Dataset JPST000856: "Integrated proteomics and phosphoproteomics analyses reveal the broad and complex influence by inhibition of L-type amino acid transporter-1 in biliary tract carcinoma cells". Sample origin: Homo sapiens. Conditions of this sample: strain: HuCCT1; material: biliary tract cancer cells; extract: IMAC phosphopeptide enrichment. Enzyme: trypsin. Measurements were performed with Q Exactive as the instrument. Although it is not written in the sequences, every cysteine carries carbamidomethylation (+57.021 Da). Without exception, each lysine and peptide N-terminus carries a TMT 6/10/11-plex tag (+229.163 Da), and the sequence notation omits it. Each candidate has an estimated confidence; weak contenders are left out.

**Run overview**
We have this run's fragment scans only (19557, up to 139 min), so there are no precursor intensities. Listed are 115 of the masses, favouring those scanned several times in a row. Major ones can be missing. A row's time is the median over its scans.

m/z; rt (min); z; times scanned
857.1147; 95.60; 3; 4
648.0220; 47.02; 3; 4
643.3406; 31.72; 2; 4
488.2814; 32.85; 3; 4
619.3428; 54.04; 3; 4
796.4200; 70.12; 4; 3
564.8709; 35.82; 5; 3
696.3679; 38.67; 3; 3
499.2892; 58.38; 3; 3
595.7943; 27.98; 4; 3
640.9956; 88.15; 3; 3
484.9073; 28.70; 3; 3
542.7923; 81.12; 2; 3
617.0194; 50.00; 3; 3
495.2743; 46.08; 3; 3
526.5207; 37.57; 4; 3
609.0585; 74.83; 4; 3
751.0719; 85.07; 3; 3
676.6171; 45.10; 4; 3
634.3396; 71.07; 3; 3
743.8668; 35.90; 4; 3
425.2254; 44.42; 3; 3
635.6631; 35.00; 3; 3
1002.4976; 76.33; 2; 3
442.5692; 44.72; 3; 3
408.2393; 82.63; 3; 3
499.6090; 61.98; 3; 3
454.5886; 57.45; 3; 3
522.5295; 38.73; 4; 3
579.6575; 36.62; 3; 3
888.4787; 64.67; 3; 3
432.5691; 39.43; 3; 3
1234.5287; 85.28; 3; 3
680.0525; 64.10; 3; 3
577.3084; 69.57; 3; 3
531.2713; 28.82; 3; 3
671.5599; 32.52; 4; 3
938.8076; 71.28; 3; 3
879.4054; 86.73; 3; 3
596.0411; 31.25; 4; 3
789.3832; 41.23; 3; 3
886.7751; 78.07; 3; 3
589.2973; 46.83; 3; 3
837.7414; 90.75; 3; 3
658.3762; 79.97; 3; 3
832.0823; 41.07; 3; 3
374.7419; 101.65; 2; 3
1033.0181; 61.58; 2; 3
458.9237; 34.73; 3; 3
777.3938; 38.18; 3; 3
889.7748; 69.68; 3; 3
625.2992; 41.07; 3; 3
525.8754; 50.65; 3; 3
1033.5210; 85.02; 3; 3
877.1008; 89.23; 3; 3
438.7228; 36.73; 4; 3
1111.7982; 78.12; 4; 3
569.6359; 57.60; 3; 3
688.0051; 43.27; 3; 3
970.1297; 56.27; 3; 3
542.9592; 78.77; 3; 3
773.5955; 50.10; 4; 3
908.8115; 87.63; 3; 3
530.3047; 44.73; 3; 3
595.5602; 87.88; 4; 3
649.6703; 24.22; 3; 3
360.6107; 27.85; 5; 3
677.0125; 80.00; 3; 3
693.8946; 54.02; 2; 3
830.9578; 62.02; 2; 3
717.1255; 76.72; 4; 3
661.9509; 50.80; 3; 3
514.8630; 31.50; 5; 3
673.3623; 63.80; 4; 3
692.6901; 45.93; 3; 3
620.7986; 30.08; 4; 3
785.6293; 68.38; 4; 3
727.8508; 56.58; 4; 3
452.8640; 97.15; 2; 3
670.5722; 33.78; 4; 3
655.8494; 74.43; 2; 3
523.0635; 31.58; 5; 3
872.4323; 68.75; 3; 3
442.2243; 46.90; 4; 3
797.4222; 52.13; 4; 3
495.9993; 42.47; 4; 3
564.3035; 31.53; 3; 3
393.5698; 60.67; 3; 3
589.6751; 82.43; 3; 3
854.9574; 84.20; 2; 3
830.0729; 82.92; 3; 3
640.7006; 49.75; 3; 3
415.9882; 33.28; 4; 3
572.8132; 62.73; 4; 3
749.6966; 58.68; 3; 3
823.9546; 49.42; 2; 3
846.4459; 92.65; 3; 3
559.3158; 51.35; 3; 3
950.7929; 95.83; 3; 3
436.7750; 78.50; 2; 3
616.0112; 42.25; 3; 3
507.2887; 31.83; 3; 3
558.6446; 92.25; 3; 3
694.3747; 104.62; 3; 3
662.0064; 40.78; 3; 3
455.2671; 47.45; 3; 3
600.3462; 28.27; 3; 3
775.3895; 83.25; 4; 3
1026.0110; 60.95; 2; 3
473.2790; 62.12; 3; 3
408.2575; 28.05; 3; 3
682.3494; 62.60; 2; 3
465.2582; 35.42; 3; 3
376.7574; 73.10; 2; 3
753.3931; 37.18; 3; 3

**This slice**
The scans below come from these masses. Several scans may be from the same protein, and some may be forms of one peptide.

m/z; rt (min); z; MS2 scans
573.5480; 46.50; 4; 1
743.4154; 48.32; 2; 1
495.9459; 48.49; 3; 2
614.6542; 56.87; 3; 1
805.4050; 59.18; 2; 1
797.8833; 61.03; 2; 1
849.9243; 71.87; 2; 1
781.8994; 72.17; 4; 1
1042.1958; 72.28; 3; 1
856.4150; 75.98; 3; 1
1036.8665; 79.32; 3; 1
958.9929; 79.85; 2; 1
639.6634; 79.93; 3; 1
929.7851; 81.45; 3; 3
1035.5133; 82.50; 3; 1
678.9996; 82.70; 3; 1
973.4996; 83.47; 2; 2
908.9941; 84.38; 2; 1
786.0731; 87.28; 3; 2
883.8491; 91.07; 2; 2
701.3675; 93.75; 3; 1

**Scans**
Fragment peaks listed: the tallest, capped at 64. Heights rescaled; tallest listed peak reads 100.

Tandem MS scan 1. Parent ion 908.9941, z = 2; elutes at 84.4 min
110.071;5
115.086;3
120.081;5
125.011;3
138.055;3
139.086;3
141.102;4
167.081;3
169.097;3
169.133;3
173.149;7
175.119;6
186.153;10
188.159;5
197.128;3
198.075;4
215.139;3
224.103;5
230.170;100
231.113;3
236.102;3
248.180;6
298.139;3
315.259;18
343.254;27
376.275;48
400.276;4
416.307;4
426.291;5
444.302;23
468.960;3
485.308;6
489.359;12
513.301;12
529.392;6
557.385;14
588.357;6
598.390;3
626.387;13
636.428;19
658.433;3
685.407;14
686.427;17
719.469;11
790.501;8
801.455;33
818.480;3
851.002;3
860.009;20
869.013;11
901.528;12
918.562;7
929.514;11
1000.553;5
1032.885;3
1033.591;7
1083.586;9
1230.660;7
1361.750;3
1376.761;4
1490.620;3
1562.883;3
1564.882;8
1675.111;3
Labelled peaks: imm. F 120.08 | internal-TL-H2O 197.13 | internal-TL 215.14 | intact tag 230.17 | a1 315.26 | b1 343.25 | y1 376.28 | a2 416.31 | b2-H2O 426.29 | b2 444.30 | y2 489.36 | a3 529.39 | b3 557.39 | y3 636.43 | a4 658.43 | b4 686.43 | y4-H3PO4 719.47 | y5-H3PO4 790.50 | b5 801.46 | p-H3PO4++ 860.01 | y6-H3PO4 918.56 | b6 929.51 | b7 1000.55 | y7-H3PO4 1033.59 | b8-H3PO4 1083.59 | b9-H3PO4 1230.66 | y10-H3PO4 1376.76
Candidates, best first:
1. LTLEDQAT[Phospho]FIK (99%)

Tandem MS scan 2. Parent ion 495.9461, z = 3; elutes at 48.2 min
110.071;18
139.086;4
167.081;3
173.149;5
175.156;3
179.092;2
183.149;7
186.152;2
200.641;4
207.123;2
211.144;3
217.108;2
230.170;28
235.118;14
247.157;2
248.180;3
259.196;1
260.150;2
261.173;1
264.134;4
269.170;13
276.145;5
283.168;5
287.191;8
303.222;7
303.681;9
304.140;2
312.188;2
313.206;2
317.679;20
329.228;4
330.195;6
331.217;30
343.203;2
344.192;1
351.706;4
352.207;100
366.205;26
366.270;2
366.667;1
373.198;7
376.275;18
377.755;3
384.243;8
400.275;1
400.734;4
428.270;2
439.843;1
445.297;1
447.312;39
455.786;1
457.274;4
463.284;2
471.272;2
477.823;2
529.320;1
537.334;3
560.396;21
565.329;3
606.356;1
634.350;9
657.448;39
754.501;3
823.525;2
Labelled peaks: imm. H 110.07 | internal-PL-CO 183.15 | internal-PH-CO 207.12 | internal-PL 211.14 | intact tag 230.17 | internal-PH 235.12 | b3++ 283.17 | a1 303.22 | b4-H3PO4++ 317.68 | y4++ 329.23 | b1 331.22 | b5-H3PO4++ 366.21 | b4++ 366.67 | y1 376.28 | y5++ 377.76 | a2 400.28 | b2 428.27 | y2 447.31 | p-H3PO4+++ 463.28 | b7-H3PO4++ 471.27 | y8-H3PO4++ 529.32 | a3 537.33 | y3 560.40 | b3 565.33 | b4-H3PO4 634.35 | y4 657.45 | y5 754.50 | y6-H3PO4 823.53
Candidates, best first:
1. TPHS[Phospho]PPLAK (99%)

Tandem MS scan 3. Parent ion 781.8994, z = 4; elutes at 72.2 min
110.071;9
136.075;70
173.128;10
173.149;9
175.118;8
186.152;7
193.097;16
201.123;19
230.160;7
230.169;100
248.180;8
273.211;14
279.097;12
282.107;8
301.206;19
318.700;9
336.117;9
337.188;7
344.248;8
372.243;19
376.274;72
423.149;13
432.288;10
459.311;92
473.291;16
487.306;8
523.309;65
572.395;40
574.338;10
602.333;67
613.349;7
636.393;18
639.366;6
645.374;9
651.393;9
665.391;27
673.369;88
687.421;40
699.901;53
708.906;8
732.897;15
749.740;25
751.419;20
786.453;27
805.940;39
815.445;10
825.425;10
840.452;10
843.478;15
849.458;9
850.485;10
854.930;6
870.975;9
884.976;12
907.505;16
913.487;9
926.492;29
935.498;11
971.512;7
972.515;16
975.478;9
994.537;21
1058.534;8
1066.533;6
Labelled peaks: imm. Y 136.08 | internal-TV-CO 173.13 | internal-TV 201.12 | intact tag 230.17 | a1 273.21 | internal-YD 279.10 | b1 301.21 | y3++ 318.70 | internal-GYD 336.12 | a2 344.25 | b2 372.24 | y1 376.27 | internal-SGYD 423.15 | y2-CH4SO 459.31 | b3 473.29 | internal-EK 487.31 | y2 523.31 | y3-CH4SO 572.40 | a4 574.34 | b4 602.33 | y3 636.39 | a5 645.37 | b9++ 665.39 | b5 673.37 | y4-CH4SO 687.42 | b10-H3PO4++ 699.90 | y4 751.42 | b6 786.45 | b12-H3PO4++ 805.94 | b7 843.48 | b13-H3PO4++ 849.46 | y5-CH4SO 850.49 | b12++ 854.93 | b14-H3PO4++ 884.98 | y6-CH4SO 907.51 | b15-H3PO4++ 935.50 | y6 971.51 | b8 972.52 | b15-H2O++ 975.48 | y7-CH4SO 994.54 | y7 1058.53
Candidates, best first:
1. AATEALGEKS[Phospho]PDSATVSGYDIM[Oxidation]K (98%)

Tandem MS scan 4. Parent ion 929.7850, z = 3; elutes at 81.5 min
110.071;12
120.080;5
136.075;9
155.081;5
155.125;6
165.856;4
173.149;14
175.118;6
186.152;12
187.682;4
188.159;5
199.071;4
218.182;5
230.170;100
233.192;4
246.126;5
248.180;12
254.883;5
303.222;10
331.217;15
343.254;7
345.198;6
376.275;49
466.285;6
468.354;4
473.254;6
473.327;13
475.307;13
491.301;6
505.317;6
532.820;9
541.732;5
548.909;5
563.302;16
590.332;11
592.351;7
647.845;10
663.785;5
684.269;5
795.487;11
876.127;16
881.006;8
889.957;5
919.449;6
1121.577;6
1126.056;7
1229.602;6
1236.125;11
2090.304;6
Labelled peaks: imm. Y 136.08 | intact tag 230.17 | a1 303.22 | b1 331.22 | y1 376.28 | a2 466.29 | y4++ 475.31 | y2 491.30 | y5++ 532.82 | b3-H3PO4 563.30 | y6++ 590.33 | y3 592.35 | y7++ 647.85
Candidates, best first:
1. TYS[Phospho]M[Oxidation]ICLAIDDDDKTDK (98%)

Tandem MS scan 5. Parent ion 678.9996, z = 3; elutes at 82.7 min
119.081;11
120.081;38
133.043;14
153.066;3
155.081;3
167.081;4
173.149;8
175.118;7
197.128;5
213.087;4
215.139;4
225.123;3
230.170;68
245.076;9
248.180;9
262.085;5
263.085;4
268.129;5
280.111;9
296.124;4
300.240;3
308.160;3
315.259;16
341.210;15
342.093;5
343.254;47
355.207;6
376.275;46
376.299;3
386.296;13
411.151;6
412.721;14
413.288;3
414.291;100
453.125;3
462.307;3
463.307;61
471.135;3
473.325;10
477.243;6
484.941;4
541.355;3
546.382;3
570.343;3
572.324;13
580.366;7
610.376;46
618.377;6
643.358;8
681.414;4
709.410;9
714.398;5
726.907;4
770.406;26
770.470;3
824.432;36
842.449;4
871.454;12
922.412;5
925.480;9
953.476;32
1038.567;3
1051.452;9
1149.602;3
Labelled peaks: imm. F 120.08 | imm. C(cam) 133.04 | internal-LT-H2O 197.13 | internal-LT 215.14 | intact tag 230.17 | internal-ED 245.08 | internal-TC 262.09 | a1 315.26 | b1 343.25 | y1 376.28 | a2 386.30 | b2 414.29 | y2 463.31 | b4-H3PO4 580.37 | y3 610.38 | b5-H3PO4 709.41 | y4 770.41 | b6-H3PO4 824.43 | y5 871.45 | b6 922.41 | b7-H3PO4 953.48 | b7 1051.45
Candidates, best first:
1. LAPS[Phospho]EDELTCFSK (99%)

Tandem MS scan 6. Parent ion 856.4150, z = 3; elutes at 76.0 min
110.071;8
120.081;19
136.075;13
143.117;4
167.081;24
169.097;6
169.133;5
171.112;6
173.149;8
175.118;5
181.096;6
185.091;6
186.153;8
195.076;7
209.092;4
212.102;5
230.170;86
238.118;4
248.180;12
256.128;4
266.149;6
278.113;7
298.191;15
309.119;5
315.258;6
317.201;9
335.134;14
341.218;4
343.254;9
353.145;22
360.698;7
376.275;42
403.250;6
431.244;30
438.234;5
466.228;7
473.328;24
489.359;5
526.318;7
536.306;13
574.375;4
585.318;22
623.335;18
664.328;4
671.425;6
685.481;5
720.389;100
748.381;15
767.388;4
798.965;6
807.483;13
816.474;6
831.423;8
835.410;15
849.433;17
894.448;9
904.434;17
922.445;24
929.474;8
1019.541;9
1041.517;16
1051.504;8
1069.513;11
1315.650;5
Labelled peaks: nothing assigned
Candidates, best first: unassigned

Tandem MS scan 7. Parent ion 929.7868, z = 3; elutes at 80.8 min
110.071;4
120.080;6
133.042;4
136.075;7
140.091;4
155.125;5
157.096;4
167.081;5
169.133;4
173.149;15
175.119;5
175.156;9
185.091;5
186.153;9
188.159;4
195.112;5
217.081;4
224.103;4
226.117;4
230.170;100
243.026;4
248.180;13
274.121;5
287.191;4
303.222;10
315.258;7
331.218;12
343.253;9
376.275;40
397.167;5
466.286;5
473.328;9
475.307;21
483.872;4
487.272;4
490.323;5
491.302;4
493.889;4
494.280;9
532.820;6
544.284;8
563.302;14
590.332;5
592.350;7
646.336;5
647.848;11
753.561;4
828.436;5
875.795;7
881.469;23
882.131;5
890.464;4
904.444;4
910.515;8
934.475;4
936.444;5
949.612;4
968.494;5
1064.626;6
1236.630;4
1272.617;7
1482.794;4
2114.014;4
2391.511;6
Same precursor as scan 4. Shared peaks include scan 4's b1, y1, y2, y3, y4++, y5++, y6++ and y7++.
Labelled peaks: imm. C(cam) 133.04 | imm. Y 136.08 | intact tag 230.17 | a1 303.22 | b1 331.22 | y1 376.28 | a2 466.29 | y4++ 475.31 | y2 491.30 | b2 494.28 | y5++ 532.82 | b3-H3PO4 563.30 | y6++ 590.33 | y3 592.35 | y7++ 647.85 | y4 949.61 | y5 1064.63
Candidates, best first:
1. TYS[Phospho]M[Oxidation]ICLAIDDDDKTDK (99%)

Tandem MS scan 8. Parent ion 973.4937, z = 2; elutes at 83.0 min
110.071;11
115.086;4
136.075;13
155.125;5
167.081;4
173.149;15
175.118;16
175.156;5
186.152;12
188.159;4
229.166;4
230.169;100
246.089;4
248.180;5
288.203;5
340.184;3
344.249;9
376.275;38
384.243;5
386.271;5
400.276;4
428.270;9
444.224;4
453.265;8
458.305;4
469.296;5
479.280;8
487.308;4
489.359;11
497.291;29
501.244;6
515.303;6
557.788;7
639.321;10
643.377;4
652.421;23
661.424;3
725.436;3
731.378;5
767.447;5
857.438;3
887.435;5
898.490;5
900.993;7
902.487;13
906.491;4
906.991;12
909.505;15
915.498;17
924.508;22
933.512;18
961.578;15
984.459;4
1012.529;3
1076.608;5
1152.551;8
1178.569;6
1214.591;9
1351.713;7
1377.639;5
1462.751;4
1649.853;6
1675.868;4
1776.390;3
Labelled peaks: imm. Y 136.08 | intact tag 230.17 | internal-PLE 340.18 | y1 376.28 | a2 400.28 | b2 428.27 | y2 489.36 | b3-H3PO4 497.29 | y3 652.42 | y4 767.45 | y5 898.49 | p-H3PO4++ 924.51 | y6 1012.53 | y9 1351.71
Candidates, best first:
1. PTS[Phospho]PLENMDYIK (98%)

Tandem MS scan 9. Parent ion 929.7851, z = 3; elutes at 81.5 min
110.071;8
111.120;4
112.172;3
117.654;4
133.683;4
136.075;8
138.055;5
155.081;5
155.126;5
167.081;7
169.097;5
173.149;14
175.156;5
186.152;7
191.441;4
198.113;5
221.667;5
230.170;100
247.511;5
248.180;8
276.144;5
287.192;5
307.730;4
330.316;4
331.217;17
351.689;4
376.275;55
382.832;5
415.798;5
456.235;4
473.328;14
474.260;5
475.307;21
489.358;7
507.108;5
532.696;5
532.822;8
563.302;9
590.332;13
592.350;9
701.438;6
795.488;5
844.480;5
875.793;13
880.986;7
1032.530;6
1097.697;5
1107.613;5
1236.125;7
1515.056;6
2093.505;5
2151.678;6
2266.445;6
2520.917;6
Same precursor as scan 4 and at about the same time. The peaks in common include that scan's b1, y1, y3, y4++, y5++ and y6++.
Labelled peaks: imm. Y 136.08 | intact tag 230.17 | b1 331.22 | y1 376.28 | y4++ 475.31 | y5++ 532.82 | b3-H3PO4 563.30 | y6++ 590.33 | y3 592.35
Candidates, best first:
1. TYS[Phospho]M[Oxidation]ICLAIDDDDKTDK (90%)

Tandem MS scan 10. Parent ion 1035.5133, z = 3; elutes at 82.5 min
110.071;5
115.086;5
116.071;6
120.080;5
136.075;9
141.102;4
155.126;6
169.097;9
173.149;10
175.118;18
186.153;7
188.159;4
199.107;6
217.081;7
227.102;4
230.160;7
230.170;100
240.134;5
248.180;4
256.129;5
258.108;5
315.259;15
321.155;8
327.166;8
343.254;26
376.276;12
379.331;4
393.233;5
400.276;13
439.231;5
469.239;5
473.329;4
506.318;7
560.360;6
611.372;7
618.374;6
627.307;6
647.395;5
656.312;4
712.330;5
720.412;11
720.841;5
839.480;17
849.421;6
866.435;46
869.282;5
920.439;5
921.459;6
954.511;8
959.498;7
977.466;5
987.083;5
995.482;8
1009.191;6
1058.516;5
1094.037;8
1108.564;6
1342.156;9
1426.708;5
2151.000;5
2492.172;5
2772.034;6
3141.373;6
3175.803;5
Labelled peaks: imm. Y 136.08 | y1 175.12 | intact tag 230.17 | internal-PAA 240.13 | a1 315.26 | y2-NH3 321.16 | b1 343.25 | b2 400.28 | y3 439.23 | b5 611.37 | y5 627.31 | b11-NH3++ 712.33 | b11++ 720.84 | b7 839.48 | y8-NH3 849.42 | y8 866.44 | b8 954.51 | y9-H2O 977.47 | y9 995.48 | y10 1108.56 | y18 2151.00
Candidates, best first:
1. LGPGGLDDRY[Phospho]SLVSEQLEPAATSTYR (65%)
2. LGPGGLDDRYS[Phospho]LVSEQLEPAATSTYR (20%)

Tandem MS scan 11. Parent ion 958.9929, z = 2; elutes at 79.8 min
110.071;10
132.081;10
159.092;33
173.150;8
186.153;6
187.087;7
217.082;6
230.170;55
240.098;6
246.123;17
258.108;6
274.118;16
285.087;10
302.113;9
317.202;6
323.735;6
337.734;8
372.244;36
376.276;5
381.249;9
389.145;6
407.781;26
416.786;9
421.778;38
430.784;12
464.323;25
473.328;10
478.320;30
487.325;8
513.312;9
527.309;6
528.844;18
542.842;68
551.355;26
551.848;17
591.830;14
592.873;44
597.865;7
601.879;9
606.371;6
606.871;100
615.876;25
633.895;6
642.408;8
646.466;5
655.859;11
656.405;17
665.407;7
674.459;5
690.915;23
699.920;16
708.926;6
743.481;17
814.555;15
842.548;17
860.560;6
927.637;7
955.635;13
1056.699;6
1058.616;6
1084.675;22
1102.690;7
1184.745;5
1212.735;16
Labelled peaks: imm. W 159.09 | y2-H2O 217.08 | intact tag 230.17 | b1 317.20 | internal-SWD 389.15 | b6-H3PO4++ 542.84 | b6++ 591.83 | b7-H3PO4++ 606.87 | a2 646.47 | b7++ 655.86 | b8-H3PO4++ 656.41 | b2 674.46 | b9-H3PO4++ 699.92 | b3-H3PO4 743.48 | b4-H3PO4 842.55 | b5-H3PO4 955.64 | b6-H3PO4 1084.68 | b7-H3PO4 1212.74
Candidates, best first:
1. SKS[Phospho]VIEQVSWDT (99%)

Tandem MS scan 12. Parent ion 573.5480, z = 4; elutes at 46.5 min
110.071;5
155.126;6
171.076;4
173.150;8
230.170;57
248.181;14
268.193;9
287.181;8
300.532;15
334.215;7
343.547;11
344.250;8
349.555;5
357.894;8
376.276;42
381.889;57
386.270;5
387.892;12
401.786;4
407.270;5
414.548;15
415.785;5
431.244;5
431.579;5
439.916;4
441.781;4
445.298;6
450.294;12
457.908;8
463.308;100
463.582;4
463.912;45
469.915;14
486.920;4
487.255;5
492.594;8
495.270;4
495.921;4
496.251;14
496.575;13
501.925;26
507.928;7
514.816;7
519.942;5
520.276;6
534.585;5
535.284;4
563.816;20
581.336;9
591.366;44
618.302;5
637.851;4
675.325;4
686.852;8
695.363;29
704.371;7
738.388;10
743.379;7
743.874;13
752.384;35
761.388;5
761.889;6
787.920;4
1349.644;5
Labelled peaks: intact tag 230.17 | y3-H2O++ 287.18 | y1 376.28 | b1 386.27 | b3-NH3++ 407.27 | b6+++ 414.55 | b3++ 415.79 | y2-H2O 445.30 | b4-H3PO4++ 450.29 | y2 463.31 | b8+++ 496.58 | b5-H3PO4++ 514.82 | b9+++ 534.59 | y3 591.37 | b7-H3PO4++ 637.85 | b8-H3PO4++ 695.36 | b9-H3PO4++ 752.38
Candidates, best first:
1. RSKS[Phospho]EDMDNVQSK (95%)
2. RS[Phospho]KSEDMDNVQSK (5%)

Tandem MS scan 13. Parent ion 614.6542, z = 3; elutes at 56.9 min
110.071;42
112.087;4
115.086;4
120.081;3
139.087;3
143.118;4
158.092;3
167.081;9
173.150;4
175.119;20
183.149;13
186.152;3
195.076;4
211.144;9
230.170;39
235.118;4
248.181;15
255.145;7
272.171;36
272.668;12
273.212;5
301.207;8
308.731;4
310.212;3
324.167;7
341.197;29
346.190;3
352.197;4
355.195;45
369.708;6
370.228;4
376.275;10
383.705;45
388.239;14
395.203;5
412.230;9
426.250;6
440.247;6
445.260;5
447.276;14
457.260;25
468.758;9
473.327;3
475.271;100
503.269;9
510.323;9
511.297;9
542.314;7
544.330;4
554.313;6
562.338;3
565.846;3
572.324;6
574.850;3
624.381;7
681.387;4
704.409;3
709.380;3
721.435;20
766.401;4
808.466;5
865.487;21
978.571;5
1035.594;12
Labelled peaks: imm. H 110.07 | imm. R-NH3 112.09 | y1-NH3 158.09 | y1 175.12 | internal-PL-CO 183.15 | internal-PL 211.14 | intact tag 230.17 | internal-PH 235.12 | y2-NH3 255.15 | y2 272.17 | a1 273.21 | b1 301.21 | internal-PLV 310.21 | b5-H2O++ 346.19 | b5++ 355.20 | b2-H2O 370.23 | b6++ 383.71 | b2 388.24 | y4-H3PO4 412.23 | b7++ 440.25 | a3 447.28 | b3-H2O 457.26 | b8++ 468.76 | b3 475.27 | b9-H2O++ 503.27 | y5-H3PO4 511.30 | a4 544.33 | b4-H2O 554.31 | b4 572.32 | y6-H3PO4 624.38 | a5 681.39 | b5 709.38 | y7-H3PO4 721.44 | b6 766.40 | y8-H3PO4 808.47 | y9-H3PO4 865.49 | y10-H3PO4 978.57 | y11-H3PO4 1035.59
Candidates, best first:
1. ASSPHGLGSPLVAS[Phospho]PR (99%)

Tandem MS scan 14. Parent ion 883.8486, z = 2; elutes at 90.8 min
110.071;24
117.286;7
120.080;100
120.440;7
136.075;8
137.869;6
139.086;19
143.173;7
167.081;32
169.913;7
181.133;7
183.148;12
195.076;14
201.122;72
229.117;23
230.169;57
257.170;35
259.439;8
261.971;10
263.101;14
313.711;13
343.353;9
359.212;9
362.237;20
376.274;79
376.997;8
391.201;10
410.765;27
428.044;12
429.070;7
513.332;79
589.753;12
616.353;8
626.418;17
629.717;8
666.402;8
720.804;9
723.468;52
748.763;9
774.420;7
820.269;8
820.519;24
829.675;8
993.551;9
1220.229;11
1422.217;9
Labelled peaks: nothing assigned
Candidates, best first: unidentified

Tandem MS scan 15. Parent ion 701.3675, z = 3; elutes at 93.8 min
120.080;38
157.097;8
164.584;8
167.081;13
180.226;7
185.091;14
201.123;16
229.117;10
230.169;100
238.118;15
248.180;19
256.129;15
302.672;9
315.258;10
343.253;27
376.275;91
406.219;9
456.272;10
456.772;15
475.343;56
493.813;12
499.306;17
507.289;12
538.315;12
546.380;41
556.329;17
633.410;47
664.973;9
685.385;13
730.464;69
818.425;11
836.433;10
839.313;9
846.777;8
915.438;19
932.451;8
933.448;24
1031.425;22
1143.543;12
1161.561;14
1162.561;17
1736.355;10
Labelled peaks: imm. F 120.08 | internal-PS-CO 157.10 | internal-PS-H2O 167.08 | internal-PS 185.09 | internal-DI-CO 201.12 | internal-DI 229.12 | intact tag 230.17 | internal-PSA-H2O 238.12 | internal-PSA 256.13 | a1 315.26 | b1 343.25 | y1 376.28 | y2 475.34 | b3-H3PO4 499.31 | y3 546.38 | b4-H3PO4 556.33 | y4 633.41 | y5 730.46 | b6-H3PO4 818.43 | b7-H3PO4 933.45 | b7 1031.43 | b9-H3PO4 1161.56 | b9-H3PO4 isotope 1162.56
Candidates, best first:
1. LSS[Phospho]GFDDIDLPSAVK (60%)
2. LS[Phospho]SGFDDIDLPSAVK (40%)

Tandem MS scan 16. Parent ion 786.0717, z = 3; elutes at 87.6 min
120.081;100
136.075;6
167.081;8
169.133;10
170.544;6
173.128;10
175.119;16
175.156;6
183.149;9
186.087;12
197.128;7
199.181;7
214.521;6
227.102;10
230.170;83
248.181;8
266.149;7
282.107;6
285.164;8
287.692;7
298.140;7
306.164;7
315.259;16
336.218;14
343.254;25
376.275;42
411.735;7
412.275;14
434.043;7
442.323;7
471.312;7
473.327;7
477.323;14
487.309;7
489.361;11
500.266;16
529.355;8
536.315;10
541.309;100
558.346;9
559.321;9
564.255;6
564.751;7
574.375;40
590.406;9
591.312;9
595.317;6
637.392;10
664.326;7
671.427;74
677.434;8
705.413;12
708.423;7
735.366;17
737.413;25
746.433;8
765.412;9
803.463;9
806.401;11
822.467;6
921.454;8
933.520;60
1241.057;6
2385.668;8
Labelled peaks: imm. F 120.08 | internal-AGG 186.09 | intact tag 230.17 | y3++ 287.69 | a1 315.26 | y4++ 336.22 | b1 343.25 | y1 376.28 | b2-H3PO4 412.28 | y2 477.32 | y3 574.38 | b5-H3PO4 637.39 | b4 664.33 | y4 671.43 | b6-H3PO4 708.42 | b5 735.37 | b6 806.40 | b8-H3PO4 822.47
Candidates, best first:
1. IS[Phospho]PGAAGGAEDGFFVPPTK (99%)

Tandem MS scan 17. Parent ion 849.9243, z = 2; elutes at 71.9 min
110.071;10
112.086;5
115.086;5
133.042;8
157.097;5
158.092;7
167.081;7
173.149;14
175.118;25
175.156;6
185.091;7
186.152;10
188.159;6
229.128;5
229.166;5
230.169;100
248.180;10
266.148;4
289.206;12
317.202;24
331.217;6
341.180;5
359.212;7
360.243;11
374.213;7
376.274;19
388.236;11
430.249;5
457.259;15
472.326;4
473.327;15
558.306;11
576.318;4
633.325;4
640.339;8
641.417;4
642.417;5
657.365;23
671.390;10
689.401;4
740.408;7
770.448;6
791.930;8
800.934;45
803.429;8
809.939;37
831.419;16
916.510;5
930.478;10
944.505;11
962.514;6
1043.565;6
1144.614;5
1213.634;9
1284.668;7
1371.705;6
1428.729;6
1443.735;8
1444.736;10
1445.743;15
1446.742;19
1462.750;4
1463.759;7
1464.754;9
Labelled peaks: imm. R-NH3 112.09 | imm. C(cam) 133.04 | y1-NH3 158.09 | y1 175.12 | y2-NH3 229.13 | intact tag 230.17 | a1 289.21 | b1 317.20 | internal-PSVG 341.18 | a2 360.24 | y4 374.21 | b2 388.24 | b3-H3PO4 457.26 | b4-H3PO4 558.31 | y7-NH3 640.34 | y7 657.37 | b5-H3PO4 671.39 | y8 770.45 | p-H3PO4++ 800.93 | b6-H3PO4 831.42 | y9 930.48 | b7-H3PO4 944.51 | y10 1043.57 | y11 1144.61 | y12-H3PO4 1213.63 | b11-H3PO4 1284.67
Candidates, best first:
1. SAS[Phospho]TLCLPSVGAAR (85%)
2. SAST[Phospho]LCLPSVGAAR (10%)

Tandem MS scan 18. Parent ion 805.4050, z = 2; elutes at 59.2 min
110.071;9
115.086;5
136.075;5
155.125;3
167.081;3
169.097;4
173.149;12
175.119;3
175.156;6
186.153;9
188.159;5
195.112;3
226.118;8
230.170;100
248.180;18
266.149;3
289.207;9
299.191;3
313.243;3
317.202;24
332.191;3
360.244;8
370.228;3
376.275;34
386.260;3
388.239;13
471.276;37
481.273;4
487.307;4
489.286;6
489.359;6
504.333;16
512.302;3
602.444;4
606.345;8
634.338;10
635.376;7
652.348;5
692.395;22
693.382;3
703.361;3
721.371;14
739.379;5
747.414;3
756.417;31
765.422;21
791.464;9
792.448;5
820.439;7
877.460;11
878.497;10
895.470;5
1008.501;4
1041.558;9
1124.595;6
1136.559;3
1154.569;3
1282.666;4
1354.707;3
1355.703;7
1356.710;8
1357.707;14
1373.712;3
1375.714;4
Labelled peaks: imm. Y 136.08 | intact tag 230.17 | a1 289.21 | b1 317.20 | a2 360.24 | b2-H2O 370.23 | y1 376.28 | b2 388.24 | b3-H3PO4 471.28 | y2-NH3 487.31 | y2 504.33 | b4-H3PO4 634.34 | y3 635.38 | y4 692.40 | b5-H3PO4 721.37 | p-H3PO4++ 756.42 | y5 791.46 | b6-H3PO4 820.44 | b7-H3PO4 877.46 | y6 878.50 | b8-H3PO4 1008.50 | y7 1041.56 | y8-H3PO4 1124.60 | b9-H3PO4 1136.56
Candidates, best first:
1. SAT[Phospho]YSVGMQK (85%)
2. SATYS[Phospho]VGMQK (15%)

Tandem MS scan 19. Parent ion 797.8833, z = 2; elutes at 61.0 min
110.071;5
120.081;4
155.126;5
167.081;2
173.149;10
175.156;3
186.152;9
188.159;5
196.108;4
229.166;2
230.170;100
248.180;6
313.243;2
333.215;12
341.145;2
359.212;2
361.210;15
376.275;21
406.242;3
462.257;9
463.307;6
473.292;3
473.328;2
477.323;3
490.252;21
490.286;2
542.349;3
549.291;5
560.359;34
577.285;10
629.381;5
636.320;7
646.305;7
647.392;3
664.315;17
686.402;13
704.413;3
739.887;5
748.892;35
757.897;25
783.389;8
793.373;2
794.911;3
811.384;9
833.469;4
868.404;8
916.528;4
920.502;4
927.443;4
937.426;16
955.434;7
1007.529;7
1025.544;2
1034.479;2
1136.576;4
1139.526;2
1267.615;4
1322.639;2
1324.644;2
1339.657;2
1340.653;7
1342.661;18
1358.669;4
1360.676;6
Labelled peaks: imm. F 120.08 | intact tag 230.17 | a1 333.22 | b1 361.21 | y1 376.28 | a2 462.26 | y2 463.31 | b2 490.25 | y3-H2O 542.35 | a3 549.29 | y3 560.36 | b3 577.29 | y4-H3PO4 629.38 | a4 636.32 | b4-H2O 646.31 | b4 664.32 | y5-H3PO4 686.40 | p-H3PO4++ 748.89 | a5 783.39 | b5-H2O 793.37 | b5 811.38 | y6-H3PO4 833.47 | b6 868.40 | y7-H3PO4 920.50 | b7-H3PO4 937.43 | y8-H3PO4 1007.53 | b8-H3PO4 1034.48 | y9-H3PO4 1136.58
Candidates, best first:
1. MESSFGS[Phospho]PSK (99%)

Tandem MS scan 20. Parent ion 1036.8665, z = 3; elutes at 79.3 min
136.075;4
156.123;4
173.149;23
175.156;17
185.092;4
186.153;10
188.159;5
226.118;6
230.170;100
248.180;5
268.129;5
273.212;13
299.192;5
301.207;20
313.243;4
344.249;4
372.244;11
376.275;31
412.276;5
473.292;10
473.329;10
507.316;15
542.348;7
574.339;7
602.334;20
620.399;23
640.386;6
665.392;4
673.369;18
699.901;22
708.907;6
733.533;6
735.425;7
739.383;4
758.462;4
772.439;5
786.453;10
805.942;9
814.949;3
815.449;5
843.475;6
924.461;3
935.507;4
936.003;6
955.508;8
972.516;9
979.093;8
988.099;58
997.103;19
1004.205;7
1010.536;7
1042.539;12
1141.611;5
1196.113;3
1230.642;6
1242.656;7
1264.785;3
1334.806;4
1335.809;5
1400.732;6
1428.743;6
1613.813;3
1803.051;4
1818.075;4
Against scan 3, the neutral mass is about 15.99 Da lighter. The peaks in common include scan 3's b3, b4, b5, b6, b7, b8, b9++ and y1. Moved by the same mass: that scan's y2 to 507.32, y3 to 620.40, y4 to 735.43, y6 to 955.51, y7 to 1042.54.
Labelled peaks: imm. Y 136.08 | intact tag 230.17 | a1 273.21 | b1 301.21 | a2 344.25 | b2 372.24 | y1 376.28 | b3 473.29 | y2 507.32 | a4 574.34 | b4 602.33 | y3 620.40 | b9++ 665.39 | b5 673.37 | b10-H3PO4++ 699.90 | y4 735.43 | a6 758.46 | b6 786.45 | b12-H3PO4++ 805.94 | b7 843.48 | b15-H3PO4++ 935.51 | b15-H3PO4++ isotope 936.00 | y6 955.51 | b8 972.52 | p-H3PO4+++ 1004.21 | y7 1042.54 | y8 1141.61 | b20-H3PO4++ 1196.11 | y9 1242.66 | y11 1400.73
Candidates, best first:
1. AATEALGEKS[Phospho]PDSATVSGYDIMK (98%)

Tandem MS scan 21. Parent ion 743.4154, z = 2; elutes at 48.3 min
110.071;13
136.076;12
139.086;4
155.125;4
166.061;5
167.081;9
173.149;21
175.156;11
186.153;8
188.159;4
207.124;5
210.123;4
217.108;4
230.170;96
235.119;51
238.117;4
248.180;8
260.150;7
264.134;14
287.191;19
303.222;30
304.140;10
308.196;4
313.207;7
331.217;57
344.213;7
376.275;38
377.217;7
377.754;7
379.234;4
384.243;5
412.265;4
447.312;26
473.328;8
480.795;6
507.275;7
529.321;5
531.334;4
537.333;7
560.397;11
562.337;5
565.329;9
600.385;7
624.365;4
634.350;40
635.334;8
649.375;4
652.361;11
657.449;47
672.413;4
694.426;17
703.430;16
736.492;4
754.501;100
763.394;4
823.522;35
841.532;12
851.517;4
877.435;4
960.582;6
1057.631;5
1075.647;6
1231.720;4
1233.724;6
The same neutral mass as scan 2, in a different charge state and at about the same time. Recurring here: that scan's b1, b3, y1, y2, y3, y4, y5 and y5++.
Labelled peaks: imm. H 110.07 | internal-PH-CO 207.12 | intact tag 230.17 | internal-PH 235.12 | a1 303.22 | internal-PPL 308.20 | b1 331.22 | y1 376.28 | y5++ 377.75 | internal-PPLA 379.23 | y6-H3PO4++ 412.27 | y2 447.31 | y7-H3PO4++ 480.80 | y8-H3PO4++ 529.32 | a3 537.33 | y3 560.40 | b3 565.33 | b4-H3PO4 634.35 | y4 657.45 | p-H3PO4++ 694.43 | y5 754.50 | y6-H3PO4 823.52 | y7-H3PO4 960.58 | y8-H3PO4 1057.63
Candidates, best first:
1. TPHS[Phospho]PPLAK (99%)

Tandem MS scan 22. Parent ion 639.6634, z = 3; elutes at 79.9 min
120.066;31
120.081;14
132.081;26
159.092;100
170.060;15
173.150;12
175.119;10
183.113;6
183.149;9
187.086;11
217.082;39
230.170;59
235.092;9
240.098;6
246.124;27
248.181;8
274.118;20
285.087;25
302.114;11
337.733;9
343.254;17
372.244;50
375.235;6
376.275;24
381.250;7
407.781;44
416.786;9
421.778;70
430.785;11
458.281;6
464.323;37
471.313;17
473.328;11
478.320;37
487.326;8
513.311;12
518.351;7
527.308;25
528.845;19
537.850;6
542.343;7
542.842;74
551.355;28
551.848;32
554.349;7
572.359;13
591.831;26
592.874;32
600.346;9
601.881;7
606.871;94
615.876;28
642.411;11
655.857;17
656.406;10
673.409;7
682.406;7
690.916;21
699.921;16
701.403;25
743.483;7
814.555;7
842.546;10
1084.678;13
Labelled peaks: y1 120.07 | imm. W 159.09 | y2-H2O 217.08 | intact tag 230.17 | y2 235.09 | internal-SW-CO 246.12 | internal-SW 274.12 | internal-WD 302.11 | b2++ 337.73 | b3-H3PO4++ 372.24 | b4-H3PO4++ 421.78 | b5-H3PO4++ 478.32 | b5++ 527.31 | b6-H3PO4++ 542.84 | b6++ 591.83 | b7-H3PO4++ 606.87 | b7++ 655.86 | b8-H3PO4++ 656.41 | b9-H3PO4++ 699.92 | b3-H3PO4 743.48 | b4-H3PO4 842.55 | b6-H3PO4 1084.68
Candidates, best first:
1. SKS[Phospho]VIEQVSWDT (85%)
2. S[Phospho]KSVIEQVSWDT (15%)

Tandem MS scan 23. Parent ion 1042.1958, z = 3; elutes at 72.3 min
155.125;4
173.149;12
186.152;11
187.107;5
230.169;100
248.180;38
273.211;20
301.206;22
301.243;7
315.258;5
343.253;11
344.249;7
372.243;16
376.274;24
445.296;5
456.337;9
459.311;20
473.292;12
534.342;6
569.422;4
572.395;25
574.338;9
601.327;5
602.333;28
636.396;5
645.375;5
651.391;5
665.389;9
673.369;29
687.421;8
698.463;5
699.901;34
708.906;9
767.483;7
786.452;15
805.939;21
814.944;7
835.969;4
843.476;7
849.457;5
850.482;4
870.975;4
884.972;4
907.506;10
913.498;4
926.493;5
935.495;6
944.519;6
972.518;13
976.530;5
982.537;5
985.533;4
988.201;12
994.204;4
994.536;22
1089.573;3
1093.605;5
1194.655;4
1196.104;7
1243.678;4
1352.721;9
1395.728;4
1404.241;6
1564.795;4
Same neutral mass as scan 3, in a different charge state and at about the same time. Recurring here: scan 3's b4, b5, b6, b7, b8, b9++, y1 and y3.
Labelled peaks: intact tag 230.17 | a1 273.21 | b1 301.21 | a2 344.25 | b2 372.24 | y1 376.27 | a3 445.30 | y2-CH4SO 459.31 | b3 473.29 | y3-CH4SO 572.40 | a4 574.34 | b4 602.33 | y3 636.40 | a5 645.38 | b9++ 665.39 | b5 673.37 | y4-CH4SO 687.42 | b10-H3PO4++ 699.90 | b6 786.45 | b12-H3PO4++ 805.94 | b7 843.48 | b13-H3PO4++ 849.46 | y5-CH4SO 850.48 | b14-H3PO4++ 884.97 | y6-CH4SO 907.51 | b15-H3PO4++ 935.50 | a8 944.52 | b8 972.52 | y7-CH4SO 994.54 | y8-CH4SO 1093.61 | y9-CH4SO 1194.66 | b20-H3PO4++ 1196.10 | y11-CH4SO 1352.72 | y13-CH4SO 1564.80
Candidates, best first:
1. AATEALGEKS[Phospho]PDSATVSGYDIM[Oxidation]K (85%)
2. AATEALGEKSPDS[Phospho]ATVSGYDIM[Oxidation]K (10%)

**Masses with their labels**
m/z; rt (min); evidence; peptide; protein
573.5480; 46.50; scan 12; RSKS[Phospho]EDMDNVQSK (site uncertain); ATF7IP
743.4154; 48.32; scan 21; TPHS[Phospho]PPLAK; TNS4
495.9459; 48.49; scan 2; TPHS[Phospho]PPLAK; TNS4
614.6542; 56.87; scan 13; ASSPHGLGSPLVAS[Phospho]PR; TNS4
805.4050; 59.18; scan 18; SAT[Phospho]YSVGMQK (site uncertain); RHPN2 (or a close relative)
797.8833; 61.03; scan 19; MESSFGS[Phospho]PSK; ATF7IP
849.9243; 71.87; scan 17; SAS[Phospho]TLCLPSVGAAR (site uncertain); RHPN2 (or a close relative)
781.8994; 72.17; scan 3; AATEALGEKS[Phospho]PDSATVSGYDIM[Oxidation]K; MPRIP
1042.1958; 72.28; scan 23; AATEALGEKS[Phospho]PDSATVSGYDIM[Oxidation]K (site uncertain); MPRIP
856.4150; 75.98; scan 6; unlabelled; -
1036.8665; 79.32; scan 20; AATEALGEKS[Phospho]PDSATVSGYDIMK; MPRIP
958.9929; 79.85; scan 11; SKS[Phospho]VIEQVSWDT; MPRIP
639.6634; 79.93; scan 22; SKS[Phospho]VIEQVSWDT (site uncertain); MPRIP
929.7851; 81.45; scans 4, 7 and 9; TYS[Phospho]M[Oxidation]ICLAIDDDDKTDK; RHPN2
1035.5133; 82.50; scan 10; LGPGGLDDRY[Phospho]SLVSEQLEPAATSTYR (site uncertain); PKP3
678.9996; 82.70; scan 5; LAPS[Phospho]EDELTCFSK; ATF7IP
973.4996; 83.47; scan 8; PTS[Phospho]PLENMDYIK; ATF7IP
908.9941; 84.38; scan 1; LTLEDQAT[Phospho]FIK; DAG1
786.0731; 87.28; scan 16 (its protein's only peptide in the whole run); IS[Phospho]PGAAGGAEDGFFVPPTK; COPA (rests on one peptide)
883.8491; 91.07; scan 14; unlabelled; -
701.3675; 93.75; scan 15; LSS[Phospho]GFDDIDLPSAVK (site uncertain); PKP3

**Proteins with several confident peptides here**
- Scans 2, 13 and 21: 2 peptides of Tensin-4 (TNS4, Q8IZW8). These scans cover residues 240-255 and 347-355 of its 715 residues.
- Scans 3, 11, 20, 22 and 23: 2 peptides of Myosin phosphatase Rho-interacting protein (MPRIP, Q6WCQ1). These scans cover residues 968-990 and 1014-1025 of its 1025 residues.
- Scans 4, 7, 9, 17 and 18: 3 peptides of Rhophilin-2 (RHPN2, Q8IUC4). These scans cover residues 604-630 and 652-665 of its 686 residues. 2 of the peptides could also come from a close relative.
- Scans 5, 8, 12 and 19: 4 peptides of Activating transcription factor 7-interacting protein 1 (ATF7IP, Q6VMQ6). These scans cover residues 55-66, 442-454, 471-480 and 556-568 of its 1270 residues.
- Scans 10 and 15: 2 peptides of Plakophilin-3 (PKP3, Q9Y446). These scans cover residues 186-211 and 312-326 of its 797 residues.